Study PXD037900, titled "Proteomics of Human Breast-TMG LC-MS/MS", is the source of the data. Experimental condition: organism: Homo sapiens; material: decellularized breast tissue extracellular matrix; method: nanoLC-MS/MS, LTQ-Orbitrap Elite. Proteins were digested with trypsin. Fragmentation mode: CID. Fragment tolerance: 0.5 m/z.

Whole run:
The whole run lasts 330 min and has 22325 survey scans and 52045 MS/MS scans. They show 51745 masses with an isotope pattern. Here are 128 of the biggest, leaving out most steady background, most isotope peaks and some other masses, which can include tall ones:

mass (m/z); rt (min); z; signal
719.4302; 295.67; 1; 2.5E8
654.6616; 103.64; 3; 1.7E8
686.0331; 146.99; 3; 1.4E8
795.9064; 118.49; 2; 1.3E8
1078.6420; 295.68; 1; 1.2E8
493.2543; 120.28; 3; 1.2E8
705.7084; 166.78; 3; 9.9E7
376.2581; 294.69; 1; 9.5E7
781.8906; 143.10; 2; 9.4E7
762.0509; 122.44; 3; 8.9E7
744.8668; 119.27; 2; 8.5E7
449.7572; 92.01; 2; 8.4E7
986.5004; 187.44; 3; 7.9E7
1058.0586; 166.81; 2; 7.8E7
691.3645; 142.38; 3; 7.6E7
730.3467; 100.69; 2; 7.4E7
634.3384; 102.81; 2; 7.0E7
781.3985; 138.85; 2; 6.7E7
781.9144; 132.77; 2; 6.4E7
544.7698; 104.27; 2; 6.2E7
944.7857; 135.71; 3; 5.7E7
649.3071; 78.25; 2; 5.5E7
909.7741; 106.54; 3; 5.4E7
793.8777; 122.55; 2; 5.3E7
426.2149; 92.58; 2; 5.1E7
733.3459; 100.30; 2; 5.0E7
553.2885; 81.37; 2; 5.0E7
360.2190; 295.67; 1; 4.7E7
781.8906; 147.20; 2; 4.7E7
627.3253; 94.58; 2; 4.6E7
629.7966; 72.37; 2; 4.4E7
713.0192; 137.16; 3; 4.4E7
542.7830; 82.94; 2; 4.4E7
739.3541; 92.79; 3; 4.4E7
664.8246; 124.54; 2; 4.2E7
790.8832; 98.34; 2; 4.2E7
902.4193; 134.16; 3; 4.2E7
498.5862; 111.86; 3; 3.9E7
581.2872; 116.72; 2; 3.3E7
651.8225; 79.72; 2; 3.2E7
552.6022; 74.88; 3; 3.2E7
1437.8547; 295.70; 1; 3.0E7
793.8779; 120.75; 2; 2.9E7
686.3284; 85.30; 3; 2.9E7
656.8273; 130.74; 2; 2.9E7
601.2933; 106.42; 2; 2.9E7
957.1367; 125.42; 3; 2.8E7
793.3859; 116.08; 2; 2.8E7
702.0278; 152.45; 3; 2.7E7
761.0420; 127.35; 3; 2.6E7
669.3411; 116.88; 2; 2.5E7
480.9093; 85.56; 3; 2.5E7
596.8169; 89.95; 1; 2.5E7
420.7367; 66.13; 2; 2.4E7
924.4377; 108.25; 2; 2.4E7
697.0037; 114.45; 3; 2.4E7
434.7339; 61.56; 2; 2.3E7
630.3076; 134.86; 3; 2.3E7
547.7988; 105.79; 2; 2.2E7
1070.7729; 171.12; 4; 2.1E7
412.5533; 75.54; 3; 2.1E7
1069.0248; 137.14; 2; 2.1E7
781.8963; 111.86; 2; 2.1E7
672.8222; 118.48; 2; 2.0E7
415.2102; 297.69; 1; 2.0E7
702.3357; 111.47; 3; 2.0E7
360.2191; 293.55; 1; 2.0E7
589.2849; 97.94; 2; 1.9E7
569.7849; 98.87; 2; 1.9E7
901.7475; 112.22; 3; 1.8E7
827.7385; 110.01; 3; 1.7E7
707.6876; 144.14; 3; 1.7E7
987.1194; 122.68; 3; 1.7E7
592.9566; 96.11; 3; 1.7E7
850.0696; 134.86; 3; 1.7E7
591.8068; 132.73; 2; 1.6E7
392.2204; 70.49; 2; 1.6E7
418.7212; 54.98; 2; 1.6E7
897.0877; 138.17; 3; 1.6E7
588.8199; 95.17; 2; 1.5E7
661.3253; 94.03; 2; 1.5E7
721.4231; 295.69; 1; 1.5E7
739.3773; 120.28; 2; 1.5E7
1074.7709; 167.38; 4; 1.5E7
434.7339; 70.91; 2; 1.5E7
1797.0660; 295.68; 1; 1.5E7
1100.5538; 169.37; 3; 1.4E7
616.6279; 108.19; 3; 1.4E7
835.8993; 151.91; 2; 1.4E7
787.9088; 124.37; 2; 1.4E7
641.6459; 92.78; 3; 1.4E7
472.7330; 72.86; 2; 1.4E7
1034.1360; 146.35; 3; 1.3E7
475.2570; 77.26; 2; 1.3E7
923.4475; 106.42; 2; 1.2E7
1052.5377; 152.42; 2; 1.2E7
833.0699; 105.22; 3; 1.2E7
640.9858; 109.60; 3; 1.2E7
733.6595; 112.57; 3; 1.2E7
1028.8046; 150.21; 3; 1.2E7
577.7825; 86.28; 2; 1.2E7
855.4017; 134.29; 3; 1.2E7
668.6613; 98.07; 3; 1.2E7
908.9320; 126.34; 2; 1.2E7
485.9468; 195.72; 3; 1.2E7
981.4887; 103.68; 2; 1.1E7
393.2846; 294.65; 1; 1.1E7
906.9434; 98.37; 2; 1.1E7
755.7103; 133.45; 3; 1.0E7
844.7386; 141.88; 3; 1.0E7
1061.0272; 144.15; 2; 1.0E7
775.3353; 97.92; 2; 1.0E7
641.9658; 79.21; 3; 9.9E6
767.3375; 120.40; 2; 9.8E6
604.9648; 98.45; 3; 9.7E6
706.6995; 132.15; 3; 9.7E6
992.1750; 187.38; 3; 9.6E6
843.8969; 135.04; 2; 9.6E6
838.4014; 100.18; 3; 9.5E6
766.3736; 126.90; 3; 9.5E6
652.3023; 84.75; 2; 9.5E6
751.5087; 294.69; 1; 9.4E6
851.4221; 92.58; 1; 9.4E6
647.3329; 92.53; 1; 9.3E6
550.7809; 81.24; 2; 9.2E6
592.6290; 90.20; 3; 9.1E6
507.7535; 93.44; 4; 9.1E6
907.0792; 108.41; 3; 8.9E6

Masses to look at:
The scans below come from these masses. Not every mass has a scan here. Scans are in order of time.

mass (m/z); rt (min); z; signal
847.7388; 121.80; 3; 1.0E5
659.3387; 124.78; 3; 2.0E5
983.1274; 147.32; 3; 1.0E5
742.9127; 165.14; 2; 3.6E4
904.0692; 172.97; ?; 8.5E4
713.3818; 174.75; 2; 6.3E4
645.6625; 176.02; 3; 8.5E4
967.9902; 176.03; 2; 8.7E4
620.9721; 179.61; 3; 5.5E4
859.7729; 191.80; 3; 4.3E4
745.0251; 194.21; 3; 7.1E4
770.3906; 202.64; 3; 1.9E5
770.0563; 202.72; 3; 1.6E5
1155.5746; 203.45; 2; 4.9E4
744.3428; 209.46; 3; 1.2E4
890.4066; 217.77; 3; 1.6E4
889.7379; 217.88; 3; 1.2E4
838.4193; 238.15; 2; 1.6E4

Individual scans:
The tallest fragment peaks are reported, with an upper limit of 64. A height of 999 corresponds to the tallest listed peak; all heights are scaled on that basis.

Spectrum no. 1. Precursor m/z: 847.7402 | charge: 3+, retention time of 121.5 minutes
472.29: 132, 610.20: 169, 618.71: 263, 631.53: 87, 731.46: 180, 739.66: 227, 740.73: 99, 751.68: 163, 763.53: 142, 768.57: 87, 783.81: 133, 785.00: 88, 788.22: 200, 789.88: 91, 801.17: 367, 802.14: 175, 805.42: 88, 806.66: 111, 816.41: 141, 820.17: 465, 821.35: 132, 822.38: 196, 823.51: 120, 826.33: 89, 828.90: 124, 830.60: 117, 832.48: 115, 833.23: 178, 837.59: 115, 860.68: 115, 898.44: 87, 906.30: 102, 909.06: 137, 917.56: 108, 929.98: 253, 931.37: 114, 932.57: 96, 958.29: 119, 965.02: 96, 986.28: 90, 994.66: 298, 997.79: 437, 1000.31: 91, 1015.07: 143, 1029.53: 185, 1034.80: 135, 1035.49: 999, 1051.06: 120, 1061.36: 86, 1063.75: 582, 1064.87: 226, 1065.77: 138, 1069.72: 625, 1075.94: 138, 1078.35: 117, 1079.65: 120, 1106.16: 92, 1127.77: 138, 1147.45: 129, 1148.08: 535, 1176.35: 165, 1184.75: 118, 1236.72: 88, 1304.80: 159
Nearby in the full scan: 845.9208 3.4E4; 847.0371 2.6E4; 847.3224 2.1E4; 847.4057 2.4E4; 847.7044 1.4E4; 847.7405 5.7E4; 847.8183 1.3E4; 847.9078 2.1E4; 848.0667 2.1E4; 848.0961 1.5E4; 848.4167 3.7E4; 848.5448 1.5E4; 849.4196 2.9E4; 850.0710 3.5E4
Best match: no reliable match

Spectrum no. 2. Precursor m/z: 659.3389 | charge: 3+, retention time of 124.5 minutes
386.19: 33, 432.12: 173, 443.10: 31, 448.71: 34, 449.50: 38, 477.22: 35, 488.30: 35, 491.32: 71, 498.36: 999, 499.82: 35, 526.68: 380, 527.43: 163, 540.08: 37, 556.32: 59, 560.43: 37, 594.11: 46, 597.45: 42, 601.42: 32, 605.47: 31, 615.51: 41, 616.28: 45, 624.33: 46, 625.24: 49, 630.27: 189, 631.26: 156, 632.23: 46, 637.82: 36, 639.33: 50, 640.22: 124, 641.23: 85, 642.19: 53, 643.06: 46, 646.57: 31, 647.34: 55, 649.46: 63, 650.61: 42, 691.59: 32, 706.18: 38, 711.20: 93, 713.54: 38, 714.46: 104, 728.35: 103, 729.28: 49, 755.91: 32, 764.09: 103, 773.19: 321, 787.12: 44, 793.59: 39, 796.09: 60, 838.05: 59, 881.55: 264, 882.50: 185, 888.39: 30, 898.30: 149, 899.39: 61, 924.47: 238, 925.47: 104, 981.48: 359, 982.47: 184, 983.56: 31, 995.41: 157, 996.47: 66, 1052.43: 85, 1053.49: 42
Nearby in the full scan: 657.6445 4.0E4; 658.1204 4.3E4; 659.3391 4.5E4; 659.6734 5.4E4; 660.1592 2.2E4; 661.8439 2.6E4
Best match: DGGRGLTGPIGPPGPAGAN(deam)GEK
Posterior probability: 0.55
Could also be: something unlisted, probability 0.45
Fragment matches: 386.19 -> b4, 443.10 -> b5, 491.32 -> b11²⁺, 498.36 -> y11²⁺, 526.68 -> y12²⁺, 556.32 -> b6, 630.27 -> y7-NH3, 640.22 -> b7-NH3, 647.34 -> y7, 711.20 -> y16²⁺, 714.46 -> b8, 898.30 -> y10, 899.39 -> y10 isotope, 924.47 -> b10, 925.47 -> b10 isotope, 981.48 -> b11, 982.47 -> b11 isotope, 995.41 -> y11, 996.47 -> y11 isotope, 1052.43 -> y12, 1053.49 -> y12 isotope

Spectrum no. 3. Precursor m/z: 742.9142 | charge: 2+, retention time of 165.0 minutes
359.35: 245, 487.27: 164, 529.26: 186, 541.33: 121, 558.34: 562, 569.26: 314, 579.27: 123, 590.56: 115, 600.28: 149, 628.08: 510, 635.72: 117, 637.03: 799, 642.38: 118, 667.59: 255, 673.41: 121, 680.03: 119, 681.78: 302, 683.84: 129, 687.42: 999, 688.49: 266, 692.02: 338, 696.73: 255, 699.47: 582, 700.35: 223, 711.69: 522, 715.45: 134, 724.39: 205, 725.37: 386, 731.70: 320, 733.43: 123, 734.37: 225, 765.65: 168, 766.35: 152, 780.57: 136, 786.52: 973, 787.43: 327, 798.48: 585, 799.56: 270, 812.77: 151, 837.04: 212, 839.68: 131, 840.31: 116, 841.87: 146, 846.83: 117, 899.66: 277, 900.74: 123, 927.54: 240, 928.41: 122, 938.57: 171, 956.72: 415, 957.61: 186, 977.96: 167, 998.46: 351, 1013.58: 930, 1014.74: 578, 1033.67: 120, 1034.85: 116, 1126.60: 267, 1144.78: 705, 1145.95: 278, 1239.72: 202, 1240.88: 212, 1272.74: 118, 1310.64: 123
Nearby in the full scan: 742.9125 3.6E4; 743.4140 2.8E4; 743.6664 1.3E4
Best match: VLQMGGLVEAQIAR
Posterior probability: 0.99
Fragment matches: 359.35 -> y3, 487.27 -> y4, 529.26 -> b5, 541.33 -> y5-NH3, 558.34 -> y5, 569.26 -> b6-NH3, 637.03 -> y12²⁺, 687.42 -> y6, 688.49 -> y6 isotope, 699.47 -> b7, 700.35 -> b7 isotope, 780.57 -> b8-H2O, 786.52 -> y7, 787.43 -> y7 isotope, 798.48 -> b8, 799.56 -> b8 isotope, 899.66 -> y8, 900.74 -> y8 isotope, 927.54 -> b9, 928.41 -> b9 isotope, 938.57 -> y9-H2O, 956.72 -> y9, 957.61 -> y9 isotope, 998.46 -> b10, 1013.58 -> y10, 1014.74 -> y10 isotope, 1126.60 -> b11, 1144.78 -> y11, 1145.95 -> y11 isotope, 1239.72 -> b12, 1272.74 -> y12, 1310.64 -> b13

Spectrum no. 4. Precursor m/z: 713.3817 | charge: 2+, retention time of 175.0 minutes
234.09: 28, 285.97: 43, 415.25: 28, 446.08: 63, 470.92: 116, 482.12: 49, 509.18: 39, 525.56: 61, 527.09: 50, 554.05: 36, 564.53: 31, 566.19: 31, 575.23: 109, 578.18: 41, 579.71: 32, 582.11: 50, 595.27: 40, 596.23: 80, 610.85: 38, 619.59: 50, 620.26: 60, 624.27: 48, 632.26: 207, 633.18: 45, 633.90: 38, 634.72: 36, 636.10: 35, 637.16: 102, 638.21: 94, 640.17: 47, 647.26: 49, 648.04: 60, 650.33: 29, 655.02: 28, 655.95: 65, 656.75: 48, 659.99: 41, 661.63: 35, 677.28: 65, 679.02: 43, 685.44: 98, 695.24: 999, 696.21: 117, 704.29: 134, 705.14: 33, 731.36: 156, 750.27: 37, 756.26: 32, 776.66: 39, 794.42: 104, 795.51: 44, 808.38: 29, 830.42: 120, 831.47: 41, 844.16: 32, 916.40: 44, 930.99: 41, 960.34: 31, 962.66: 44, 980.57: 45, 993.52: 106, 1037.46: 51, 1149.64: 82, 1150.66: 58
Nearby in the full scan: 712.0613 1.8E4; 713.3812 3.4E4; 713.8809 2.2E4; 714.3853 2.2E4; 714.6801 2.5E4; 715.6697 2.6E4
Best match: AFTLYVVGEGIEK
Posterior probability: 0.99
Fragment matches: 415.25 -> b4-H2O, 575.23 -> y5, 578.18 -> b5-H2O, 596.23 -> b5, 632.26 -> y6, 633.18 -> y6 isotope, 677.28 -> b6-H2O, 695.24 -> b6, 696.21 -> b6 isotope, 704.29 -> parent-H2O²⁺, 731.36 -> y7, 794.42 -> b7, 795.51 -> b7 isotope, 830.42 -> y8, 831.47 -> y8 isotope, 980.57 -> b9, 993.52 -> y9, 1037.46 -> b10

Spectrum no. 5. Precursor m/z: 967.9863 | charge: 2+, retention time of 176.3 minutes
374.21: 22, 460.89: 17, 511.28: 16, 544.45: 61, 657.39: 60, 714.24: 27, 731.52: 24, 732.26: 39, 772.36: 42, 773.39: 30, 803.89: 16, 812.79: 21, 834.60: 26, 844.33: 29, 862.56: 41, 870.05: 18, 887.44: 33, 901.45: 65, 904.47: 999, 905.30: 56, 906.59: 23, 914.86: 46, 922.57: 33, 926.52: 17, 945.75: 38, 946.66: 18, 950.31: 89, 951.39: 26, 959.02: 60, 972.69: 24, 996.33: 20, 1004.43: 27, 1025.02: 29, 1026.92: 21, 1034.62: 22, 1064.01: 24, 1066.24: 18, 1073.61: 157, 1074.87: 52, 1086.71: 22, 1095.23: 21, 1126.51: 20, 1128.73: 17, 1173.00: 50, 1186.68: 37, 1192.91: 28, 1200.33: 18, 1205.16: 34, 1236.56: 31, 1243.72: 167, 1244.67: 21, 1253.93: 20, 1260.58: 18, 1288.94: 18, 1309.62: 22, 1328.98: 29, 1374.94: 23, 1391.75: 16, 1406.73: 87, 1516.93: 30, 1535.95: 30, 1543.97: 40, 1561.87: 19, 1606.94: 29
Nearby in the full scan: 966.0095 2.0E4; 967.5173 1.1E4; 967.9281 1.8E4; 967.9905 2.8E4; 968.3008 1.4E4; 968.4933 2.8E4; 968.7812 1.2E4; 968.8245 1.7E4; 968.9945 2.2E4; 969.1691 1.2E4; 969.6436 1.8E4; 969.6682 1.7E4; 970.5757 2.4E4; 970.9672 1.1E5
Best match: QTVAEYGLTAEDLGLAQR
Posterior probability: 0.90
Fragment matches: 374.21 -> y3, 511.28 -> b5-H2O, 544.45 -> y5, 657.39 -> y6, 731.52 -> b7-H2O, 732.26 -> b7-NH3, 772.36 -> y7, 834.60 -> a8, 862.56 -> b8, 901.45 -> y8, 959.02 -> parent-H2O²⁺, 972.69 -> y9, 1034.62 -> b10, 1073.61 -> y10, 1186.68 -> y11, 1243.72 -> y12, 1244.67 -> y12 isotope, 1260.58 -> b12-H2O, 1391.75 -> b13, 1406.73 -> y13, 1535.95 -> y14, 1543.97 -> b15-H2O, 1561.87 -> b15, 1606.94 -> y15

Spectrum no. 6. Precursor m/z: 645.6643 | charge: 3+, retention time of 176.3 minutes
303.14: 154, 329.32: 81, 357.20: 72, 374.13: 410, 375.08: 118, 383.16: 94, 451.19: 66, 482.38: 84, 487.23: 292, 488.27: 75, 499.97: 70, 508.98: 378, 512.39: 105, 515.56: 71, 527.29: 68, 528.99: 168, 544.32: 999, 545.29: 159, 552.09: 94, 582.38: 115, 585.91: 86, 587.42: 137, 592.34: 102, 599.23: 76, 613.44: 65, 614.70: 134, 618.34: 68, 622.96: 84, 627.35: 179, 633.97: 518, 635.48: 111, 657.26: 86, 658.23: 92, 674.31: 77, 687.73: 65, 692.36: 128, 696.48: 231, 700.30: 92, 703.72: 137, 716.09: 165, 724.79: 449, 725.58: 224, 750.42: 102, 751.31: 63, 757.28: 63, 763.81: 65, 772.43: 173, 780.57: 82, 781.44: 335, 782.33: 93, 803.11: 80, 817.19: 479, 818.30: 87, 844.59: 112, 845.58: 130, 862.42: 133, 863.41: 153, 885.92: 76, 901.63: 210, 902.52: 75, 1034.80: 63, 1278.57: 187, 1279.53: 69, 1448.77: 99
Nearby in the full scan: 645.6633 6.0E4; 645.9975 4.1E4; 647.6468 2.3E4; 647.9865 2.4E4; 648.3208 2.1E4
Same neutral mass as scan 5, at another charge and at about the same time. The peaks in common include that scan's b8, y3, y5, y6 and y7.
Best match: QTVAEYGLTAEDLGLAQR
Posterior probability: 0.99
Fragment matches: 303.14 -> y2, 329.32 -> y6²⁺ or b3, 357.20 -> y3-NH3, 374.13 -> y3, 375.08 -> y3 isotope, 383.16 -> b4-NH3, 451.19 -> y8²⁺, 482.38 -> b9²⁺, 487.23 -> y4 or y9²⁺, 508.98 -> b10-H2O²⁺, 527.29 -> y5-NH3, 544.32 -> y5, 545.29 -> y5 isotope, 582.38 -> b11²⁺, 613.44 -> y12-H2O²⁺, 657.26 -> y6, 674.31 -> b6-H2O, 692.36 -> b6, 696.48 -> b13²⁺, 703.72 -> y13²⁺, 724.79 -> b14²⁺, 772.43 -> y7, 781.44 -> b15²⁺, 817.19 -> b16²⁺, 844.59 -> y16-H2O²⁺, 862.42 -> b8, 1278.57 -> b12, 1279.53 -> b12 isotope, 1448.77 -> b14

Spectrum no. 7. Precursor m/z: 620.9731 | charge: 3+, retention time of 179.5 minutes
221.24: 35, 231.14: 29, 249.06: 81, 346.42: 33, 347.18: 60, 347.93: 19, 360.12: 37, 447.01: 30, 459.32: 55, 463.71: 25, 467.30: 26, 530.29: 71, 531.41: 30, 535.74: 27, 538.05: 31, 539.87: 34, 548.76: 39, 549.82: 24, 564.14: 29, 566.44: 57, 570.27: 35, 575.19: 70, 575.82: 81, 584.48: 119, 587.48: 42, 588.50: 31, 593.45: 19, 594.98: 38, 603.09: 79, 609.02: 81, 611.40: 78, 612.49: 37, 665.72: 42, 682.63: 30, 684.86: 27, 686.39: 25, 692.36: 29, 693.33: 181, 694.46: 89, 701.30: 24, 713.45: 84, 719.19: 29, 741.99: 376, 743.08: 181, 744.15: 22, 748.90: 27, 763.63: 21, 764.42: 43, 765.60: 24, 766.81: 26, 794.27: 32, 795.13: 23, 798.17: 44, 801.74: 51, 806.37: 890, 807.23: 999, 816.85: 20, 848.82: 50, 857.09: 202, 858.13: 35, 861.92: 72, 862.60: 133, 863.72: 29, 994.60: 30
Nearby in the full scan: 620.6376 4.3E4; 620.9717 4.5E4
Best match: FTEGGFRDWAYALAQK selected as M+1
Posterior probability: 0.99
Fragment matches: 249.06 -> b2, 360.12 -> b3-H2O, 459.32 -> y4, 530.29 -> y5, 531.41 -> y5 isotope, 548.76 -> b9²⁺, 584.48 -> b10²⁺, 611.40 -> y10²⁺, 665.72 -> b11²⁺, 684.86 -> y11²⁺, 693.33 -> y6, 694.46 -> y6 isotope, 701.30 -> b12²⁺, 713.45 -> y12²⁺, 741.99 -> y13²⁺, 764.42 -> y7, 765.60 -> y7 isotope, 806.37 -> y14²⁺, 857.09 -> y15²⁺

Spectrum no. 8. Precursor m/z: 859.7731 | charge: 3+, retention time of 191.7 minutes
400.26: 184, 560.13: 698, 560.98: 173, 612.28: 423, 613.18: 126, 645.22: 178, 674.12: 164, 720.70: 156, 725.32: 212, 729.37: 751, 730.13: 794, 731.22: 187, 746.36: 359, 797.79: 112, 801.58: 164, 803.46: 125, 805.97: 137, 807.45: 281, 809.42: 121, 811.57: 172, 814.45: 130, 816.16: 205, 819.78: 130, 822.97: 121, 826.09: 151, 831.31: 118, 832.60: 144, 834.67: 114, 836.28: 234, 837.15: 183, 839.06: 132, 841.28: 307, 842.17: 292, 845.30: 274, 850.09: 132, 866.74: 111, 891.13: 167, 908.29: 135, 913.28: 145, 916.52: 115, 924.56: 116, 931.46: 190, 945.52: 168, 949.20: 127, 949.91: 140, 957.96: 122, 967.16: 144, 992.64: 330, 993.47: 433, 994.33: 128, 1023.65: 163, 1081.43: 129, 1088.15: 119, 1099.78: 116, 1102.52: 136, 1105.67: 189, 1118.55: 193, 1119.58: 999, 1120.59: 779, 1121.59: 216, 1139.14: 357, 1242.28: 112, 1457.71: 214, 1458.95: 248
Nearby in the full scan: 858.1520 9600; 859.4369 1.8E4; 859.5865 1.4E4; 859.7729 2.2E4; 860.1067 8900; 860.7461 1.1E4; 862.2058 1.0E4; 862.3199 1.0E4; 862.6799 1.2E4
Best match: IELSSTQQTEINLPYITADASGPK selected as M+1
Posterior probability: 0.85
Could also be: something unlisted, probability 0.15
Fragment matches: 645.22 -> y7, 674.12 -> y13²⁺, 729.37 -> b13²⁺, 746.36 -> y8, 845.30 -> y16²⁺, 1119.58 -> y11, 1120.59 -> y11 isotope, 1457.71 -> b13

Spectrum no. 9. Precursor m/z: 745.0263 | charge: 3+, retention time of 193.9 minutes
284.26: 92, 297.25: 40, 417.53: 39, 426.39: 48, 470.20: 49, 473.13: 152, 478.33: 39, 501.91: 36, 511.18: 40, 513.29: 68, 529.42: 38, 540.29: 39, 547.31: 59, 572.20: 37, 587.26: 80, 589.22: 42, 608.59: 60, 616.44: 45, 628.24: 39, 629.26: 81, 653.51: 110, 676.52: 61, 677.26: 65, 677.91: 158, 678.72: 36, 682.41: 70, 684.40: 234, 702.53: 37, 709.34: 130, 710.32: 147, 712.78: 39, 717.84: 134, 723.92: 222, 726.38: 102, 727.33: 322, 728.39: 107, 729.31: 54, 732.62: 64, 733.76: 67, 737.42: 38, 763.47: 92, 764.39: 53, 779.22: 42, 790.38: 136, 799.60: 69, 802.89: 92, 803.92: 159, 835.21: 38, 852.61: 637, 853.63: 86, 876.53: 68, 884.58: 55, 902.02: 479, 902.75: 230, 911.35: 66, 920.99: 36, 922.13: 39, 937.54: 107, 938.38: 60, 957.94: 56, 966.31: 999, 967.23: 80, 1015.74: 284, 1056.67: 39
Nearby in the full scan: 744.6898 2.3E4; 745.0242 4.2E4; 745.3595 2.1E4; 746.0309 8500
Best match: DSVGAVVLGEYEHISEGDEVK selected as M+1
Posterior probability: 0.99
Fragment matches: 284.26 -> b3-H2O, 473.13 -> y4-NH3 or y12-H2O³⁺, 547.31 -> y5, 628.24 -> b7, 653.51 -> y11²⁺, 717.84 -> y12²⁺, 726.38 -> b14-H2O²⁺, 763.47 -> y7, 764.39 -> y7 isotope, 802.89 -> y14²⁺, 852.61 -> y15²⁺, 876.53 -> y8, 902.02 -> y16²⁺, 937.54 -> y17²⁺, 966.31 -> y18²⁺, 1015.74 -> y19²⁺

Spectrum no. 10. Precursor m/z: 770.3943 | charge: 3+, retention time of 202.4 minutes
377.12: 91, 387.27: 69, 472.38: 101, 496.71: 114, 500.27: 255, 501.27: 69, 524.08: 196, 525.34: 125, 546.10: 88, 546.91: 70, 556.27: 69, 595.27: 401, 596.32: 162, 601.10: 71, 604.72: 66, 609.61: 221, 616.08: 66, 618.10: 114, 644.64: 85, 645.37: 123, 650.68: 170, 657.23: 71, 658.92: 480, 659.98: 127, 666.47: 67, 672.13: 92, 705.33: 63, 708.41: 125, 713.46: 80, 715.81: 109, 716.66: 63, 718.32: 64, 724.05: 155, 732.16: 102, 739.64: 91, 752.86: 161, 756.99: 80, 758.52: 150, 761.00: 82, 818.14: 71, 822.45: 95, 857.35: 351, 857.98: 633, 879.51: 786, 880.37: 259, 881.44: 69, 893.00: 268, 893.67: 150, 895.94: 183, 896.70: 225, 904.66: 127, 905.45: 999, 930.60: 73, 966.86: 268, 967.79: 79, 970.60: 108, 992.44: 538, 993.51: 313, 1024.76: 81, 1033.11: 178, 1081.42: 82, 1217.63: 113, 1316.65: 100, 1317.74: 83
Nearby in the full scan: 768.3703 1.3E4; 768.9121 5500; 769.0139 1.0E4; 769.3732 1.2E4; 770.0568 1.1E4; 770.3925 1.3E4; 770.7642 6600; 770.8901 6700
Best match: ILAAMPATNYNGVIGNIAFDDK selected as M+1
Posterior probability: 0.95
Fragment matches: 377.12 -> y3, 496.71 -> y9²⁺, 500.27 -> b5, 501.27 -> b5 isotope, 524.08 -> y4, 595.27 -> y5, 596.32 -> y5 isotope, 609.61 -> b12²⁺, 658.92 -> b13²⁺, 708.41 -> y6, 713.46 -> y13²⁺, 715.81 -> b14²⁺, 822.45 -> y7, 857.35 -> b17²⁺, 879.51 -> y8, 880.37 -> y8 isotope, 893.00 -> b18²⁺, 966.86 -> b19²⁺, 970.60 -> y18²⁺, 992.44 -> y9, 993.51 -> y9 isotope, 1081.42 -> b21²⁺, 1217.63 -> b12, 1316.65 -> b13, 1317.74 -> b13 isotope

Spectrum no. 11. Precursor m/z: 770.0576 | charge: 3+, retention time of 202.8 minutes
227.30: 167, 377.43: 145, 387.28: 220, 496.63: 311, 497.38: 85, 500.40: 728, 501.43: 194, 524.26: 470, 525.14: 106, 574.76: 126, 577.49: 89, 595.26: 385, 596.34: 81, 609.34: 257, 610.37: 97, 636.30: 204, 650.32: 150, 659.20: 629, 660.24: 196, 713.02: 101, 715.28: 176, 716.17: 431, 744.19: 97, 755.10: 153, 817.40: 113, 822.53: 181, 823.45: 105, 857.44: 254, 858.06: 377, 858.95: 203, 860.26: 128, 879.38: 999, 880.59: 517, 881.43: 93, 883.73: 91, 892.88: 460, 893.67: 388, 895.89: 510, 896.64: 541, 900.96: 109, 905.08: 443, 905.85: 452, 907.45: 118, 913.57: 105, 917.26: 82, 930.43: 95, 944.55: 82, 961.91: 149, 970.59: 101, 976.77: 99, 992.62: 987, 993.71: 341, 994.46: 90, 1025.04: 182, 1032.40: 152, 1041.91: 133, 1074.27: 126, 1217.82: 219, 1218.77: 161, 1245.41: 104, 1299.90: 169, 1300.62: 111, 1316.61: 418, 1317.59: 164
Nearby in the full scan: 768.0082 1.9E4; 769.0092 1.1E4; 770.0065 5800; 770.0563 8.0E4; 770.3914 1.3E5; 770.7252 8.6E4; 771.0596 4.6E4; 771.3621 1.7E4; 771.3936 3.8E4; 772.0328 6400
Best match: ILAAMPATNYNGVIGNIAFDDK
Posterior probability: 0.99
Fragment matches: 227.30 -> b2, 377.43 -> y3, 500.40 -> b5, 501.43 -> b5 isotope, 524.26 -> y4, 525.14 -> y4 isotope, 574.76 -> y11²⁺, 595.26 -> y5, 596.34 -> y5 isotope, 609.34 -> b12²⁺, 659.20 -> b13²⁺, 715.28 -> b14²⁺, 744.19 -> b15²⁺, 822.53 -> y7, 823.45 -> y7 isotope, 857.44 -> b17²⁺, 879.38 -> y8, 892.88 -> b18²⁺, 905.08 -> y17²⁺, 970.59 -> y18²⁺, 992.62 -> y9, 993.71 -> y9 isotope, 1041.91 -> y20²⁺, 1316.61 -> b13, 1317.59 -> b13 isotope

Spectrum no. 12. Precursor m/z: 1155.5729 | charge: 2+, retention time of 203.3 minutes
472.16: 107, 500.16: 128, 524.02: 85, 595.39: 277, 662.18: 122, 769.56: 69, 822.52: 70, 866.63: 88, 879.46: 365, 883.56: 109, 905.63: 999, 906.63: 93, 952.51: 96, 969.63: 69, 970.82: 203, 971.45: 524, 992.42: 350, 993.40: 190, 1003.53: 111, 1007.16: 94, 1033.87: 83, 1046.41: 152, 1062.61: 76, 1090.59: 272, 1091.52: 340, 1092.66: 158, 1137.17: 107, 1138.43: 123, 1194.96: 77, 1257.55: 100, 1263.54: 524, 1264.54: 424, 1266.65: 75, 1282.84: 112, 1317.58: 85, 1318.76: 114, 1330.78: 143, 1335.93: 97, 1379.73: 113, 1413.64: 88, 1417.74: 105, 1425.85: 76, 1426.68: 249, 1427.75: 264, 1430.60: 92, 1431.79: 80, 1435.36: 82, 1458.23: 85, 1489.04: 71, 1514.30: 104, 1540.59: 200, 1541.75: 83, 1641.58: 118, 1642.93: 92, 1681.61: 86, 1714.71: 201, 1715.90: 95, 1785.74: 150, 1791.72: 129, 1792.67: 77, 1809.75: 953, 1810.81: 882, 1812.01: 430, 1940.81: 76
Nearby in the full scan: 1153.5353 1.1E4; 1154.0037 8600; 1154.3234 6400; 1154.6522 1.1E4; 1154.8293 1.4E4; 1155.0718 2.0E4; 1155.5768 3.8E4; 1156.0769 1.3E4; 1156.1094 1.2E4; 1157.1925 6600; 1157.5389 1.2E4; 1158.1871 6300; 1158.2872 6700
Best match: ILAAMPATNYN(deam)GVIGNIAFDDK selected as M+1
Posterior probability: 0.90
Fragment matches: 472.16 -> a5, 500.16 -> b5, 524.02 -> y4, 879.46 -> y8, 883.56 -> b9, 905.63 -> y17²⁺, 971.45 -> y18²⁺, 992.42 -> y9, 993.40 -> y9 isotope, 1046.41 -> b10, 1091.52 -> y10, 1092.66 -> y10 isotope, 1263.54 -> y12, 1264.54 -> y12 isotope, 1317.58 -> b13, 1413.64 -> b14-NH3, 1426.68 -> y13, 1427.75 -> y13 isotope, 1430.60 -> b14, 1431.79 -> b14 isotope, 1540.59 -> y14, 1541.75 -> y14 isotope, 1641.58 -> y15, 1714.71 -> b17, 1715.90 -> b17 isotope, 1785.74 -> b18, 1791.72 -> y17-H2O, 1809.75 -> y17, 1810.81 -> y17 isotope, 1940.81 -> y18

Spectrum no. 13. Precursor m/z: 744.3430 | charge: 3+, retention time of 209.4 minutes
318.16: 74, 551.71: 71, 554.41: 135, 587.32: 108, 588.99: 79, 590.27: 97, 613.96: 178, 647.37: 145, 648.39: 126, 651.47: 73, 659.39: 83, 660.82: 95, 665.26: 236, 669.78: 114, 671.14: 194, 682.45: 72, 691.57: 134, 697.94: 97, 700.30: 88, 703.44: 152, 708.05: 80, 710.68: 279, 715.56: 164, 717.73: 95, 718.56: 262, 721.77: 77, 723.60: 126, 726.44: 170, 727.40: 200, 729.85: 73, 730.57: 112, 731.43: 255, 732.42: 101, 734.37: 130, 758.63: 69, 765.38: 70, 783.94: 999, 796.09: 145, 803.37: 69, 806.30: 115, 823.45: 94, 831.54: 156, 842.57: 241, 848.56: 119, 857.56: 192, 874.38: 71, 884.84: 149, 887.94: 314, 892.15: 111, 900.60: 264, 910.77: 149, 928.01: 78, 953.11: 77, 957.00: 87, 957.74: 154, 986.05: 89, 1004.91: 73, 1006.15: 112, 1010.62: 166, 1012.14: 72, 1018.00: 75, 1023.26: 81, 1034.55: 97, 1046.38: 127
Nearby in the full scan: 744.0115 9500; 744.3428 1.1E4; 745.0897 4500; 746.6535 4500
Best match: GEMLSFPFNSSTTIMYYNK selected as M+1
Posterior probability: 0.95
Fragment matches: 318.16 -> b3, 587.32 -> y4, 647.37 -> b6-H2O, 665.26 -> b6, 691.57 -> b13-H2O²⁺, 718.56 -> y5, 831.54 -> y6, 900.60 -> y15²⁺, 957.00 -> y16²⁺

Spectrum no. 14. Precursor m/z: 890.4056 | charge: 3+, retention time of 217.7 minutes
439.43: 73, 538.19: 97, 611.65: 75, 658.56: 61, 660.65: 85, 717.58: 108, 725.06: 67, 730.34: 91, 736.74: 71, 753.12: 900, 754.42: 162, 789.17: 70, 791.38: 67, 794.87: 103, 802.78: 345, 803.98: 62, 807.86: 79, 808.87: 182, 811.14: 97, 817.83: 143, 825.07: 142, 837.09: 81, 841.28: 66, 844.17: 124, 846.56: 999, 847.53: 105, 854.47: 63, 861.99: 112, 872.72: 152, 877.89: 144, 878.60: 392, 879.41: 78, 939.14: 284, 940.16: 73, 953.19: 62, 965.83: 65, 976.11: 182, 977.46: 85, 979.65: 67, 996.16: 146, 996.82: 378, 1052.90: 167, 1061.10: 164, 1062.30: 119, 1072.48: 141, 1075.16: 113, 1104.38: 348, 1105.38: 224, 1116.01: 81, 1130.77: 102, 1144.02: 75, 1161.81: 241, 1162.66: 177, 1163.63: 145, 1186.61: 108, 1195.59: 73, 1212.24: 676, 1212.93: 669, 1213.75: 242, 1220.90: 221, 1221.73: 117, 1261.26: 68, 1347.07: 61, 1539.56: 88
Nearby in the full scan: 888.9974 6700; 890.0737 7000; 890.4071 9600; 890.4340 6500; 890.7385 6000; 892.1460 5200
Best match: LMTDSQDWWPADFGHYGPQFIR selected as M+2
Posterior probability: 0.95
Fragment matches: 611.65 -> y10²⁺, 717.58 -> y6, 753.12 -> y13²⁺, 791.38 -> b7, 837.09 -> y14-H2O²⁺, 939.14 -> y15²⁺, 976.11 -> b16²⁺, 977.46 -> b8, 996.82 -> y16²⁺, 1052.90 -> b18²⁺, 1104.38 -> y18²⁺, 1161.81 -> y19²⁺, 1212.24 -> y20²⁺

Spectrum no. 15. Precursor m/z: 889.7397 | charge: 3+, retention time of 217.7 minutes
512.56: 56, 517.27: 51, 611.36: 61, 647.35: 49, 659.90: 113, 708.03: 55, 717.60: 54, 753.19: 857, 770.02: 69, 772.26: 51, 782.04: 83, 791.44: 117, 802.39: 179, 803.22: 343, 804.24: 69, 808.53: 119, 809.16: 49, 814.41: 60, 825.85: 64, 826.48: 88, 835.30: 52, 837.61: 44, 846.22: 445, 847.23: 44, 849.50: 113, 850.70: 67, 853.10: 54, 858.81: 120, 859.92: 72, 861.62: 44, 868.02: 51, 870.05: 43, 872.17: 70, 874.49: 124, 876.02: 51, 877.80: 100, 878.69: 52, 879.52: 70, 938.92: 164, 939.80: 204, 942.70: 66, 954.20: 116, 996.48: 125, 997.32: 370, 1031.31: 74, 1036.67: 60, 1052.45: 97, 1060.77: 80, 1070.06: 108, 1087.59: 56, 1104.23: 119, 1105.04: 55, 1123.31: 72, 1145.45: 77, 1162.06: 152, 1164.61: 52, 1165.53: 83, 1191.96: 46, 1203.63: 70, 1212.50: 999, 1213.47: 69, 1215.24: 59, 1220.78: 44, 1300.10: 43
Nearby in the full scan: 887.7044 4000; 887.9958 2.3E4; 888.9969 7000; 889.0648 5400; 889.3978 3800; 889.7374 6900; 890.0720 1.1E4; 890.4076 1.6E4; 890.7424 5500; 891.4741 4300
Best match: LMTDSQDWWPADFGHYGPQFIR
Posterior probability: 0.99
Fragment matches: 659.90 -> y11-H2O²⁺, 717.60 -> y6, 753.19 -> y13²⁺, 791.44 -> b7, 808.53 -> y20³⁺, 825.85 -> b14²⁺, 846.22 -> y14²⁺, 938.92 -> y15²⁺, 996.48 -> y16²⁺, 1060.77 -> y17²⁺, 1104.23 -> y18²⁺, 1145.45 -> b9-H2O, 1212.50 -> y20²⁺

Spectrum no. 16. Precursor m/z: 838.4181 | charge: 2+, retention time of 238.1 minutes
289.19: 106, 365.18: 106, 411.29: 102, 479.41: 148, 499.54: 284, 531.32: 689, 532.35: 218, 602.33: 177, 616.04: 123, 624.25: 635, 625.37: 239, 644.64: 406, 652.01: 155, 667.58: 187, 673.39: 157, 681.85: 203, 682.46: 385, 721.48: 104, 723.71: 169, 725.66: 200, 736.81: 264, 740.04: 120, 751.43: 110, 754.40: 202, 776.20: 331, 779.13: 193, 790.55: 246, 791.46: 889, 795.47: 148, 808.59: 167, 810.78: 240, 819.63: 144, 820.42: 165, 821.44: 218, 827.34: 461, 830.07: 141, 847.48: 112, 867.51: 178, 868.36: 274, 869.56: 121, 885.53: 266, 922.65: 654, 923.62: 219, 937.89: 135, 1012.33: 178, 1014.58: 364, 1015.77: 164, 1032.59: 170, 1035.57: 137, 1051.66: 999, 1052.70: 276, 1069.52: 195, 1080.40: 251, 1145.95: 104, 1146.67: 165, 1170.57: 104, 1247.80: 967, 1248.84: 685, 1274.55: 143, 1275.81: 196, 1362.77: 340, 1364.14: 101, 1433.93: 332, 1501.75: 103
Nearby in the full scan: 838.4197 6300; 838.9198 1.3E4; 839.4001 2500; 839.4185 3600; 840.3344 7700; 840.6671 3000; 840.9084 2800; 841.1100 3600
Best match: EIADPVEMFLELNR
Posterior probability: 0.99
Fragment matches: 289.19 -> y2, 411.29 -> b4-H2O, 531.32 -> y4, 532.35 -> y4 isotope, 624.25 -> y10²⁺, 644.64 -> y5, 754.40 -> b7, 791.46 -> y6, 867.51 -> b8-H2O, 885.53 -> b8, 922.65 -> y7, 923.62 -> y7 isotope, 1014.58 -> b9-H2O, 1015.77 -> b9-H2O isotope, 1032.59 -> b9, 1051.66 -> y8, 1052.70 -> y8 isotope, 1247.80 -> y10, 1248.84 -> y10 isotope, 1274.55 -> b11, 1362.77 -> y11, 1433.93 -> y12, 1501.75 -> b13

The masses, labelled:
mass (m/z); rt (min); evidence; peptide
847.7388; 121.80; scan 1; not assigned
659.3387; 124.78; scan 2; DGGRGLTGPIGPPGPAGAN(deam)GEK (uncertain)
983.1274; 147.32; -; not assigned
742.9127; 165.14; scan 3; VLQMGGLVEAQIAR
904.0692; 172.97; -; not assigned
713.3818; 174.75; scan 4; AFTLYVVGEGIEK
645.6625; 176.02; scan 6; QTVAEYGLTAEDLGLAQR
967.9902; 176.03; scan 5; QTVAEYGLTAEDLGLAQR
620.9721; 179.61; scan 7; FTEGGFRDWAYALAQK selected as M+1
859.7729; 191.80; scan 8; IELSSTQQTEINLPYITADASGPK selected as M+1
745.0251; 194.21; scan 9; DSVGAVVLGEYEHISEGDEVK selected as M+1
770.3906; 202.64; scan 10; ILAAMPATNYNGVIGNIAFDDK selected as M+1
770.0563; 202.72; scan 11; ILAAMPATNYNGVIGNIAFDDK
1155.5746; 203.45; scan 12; ILAAMPATNYN(deam)GVIGNIAFDDK selected as M+1
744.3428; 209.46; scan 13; GEMLSFPFNSSTTIMYYNK selected as M+1
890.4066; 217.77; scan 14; LMTDSQDWWPADFGHYGPQFIR selected as M+2
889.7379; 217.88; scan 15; LMTDSQDWWPADFGHYGPQFIR
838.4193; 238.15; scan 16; EIADPVEMFLELNR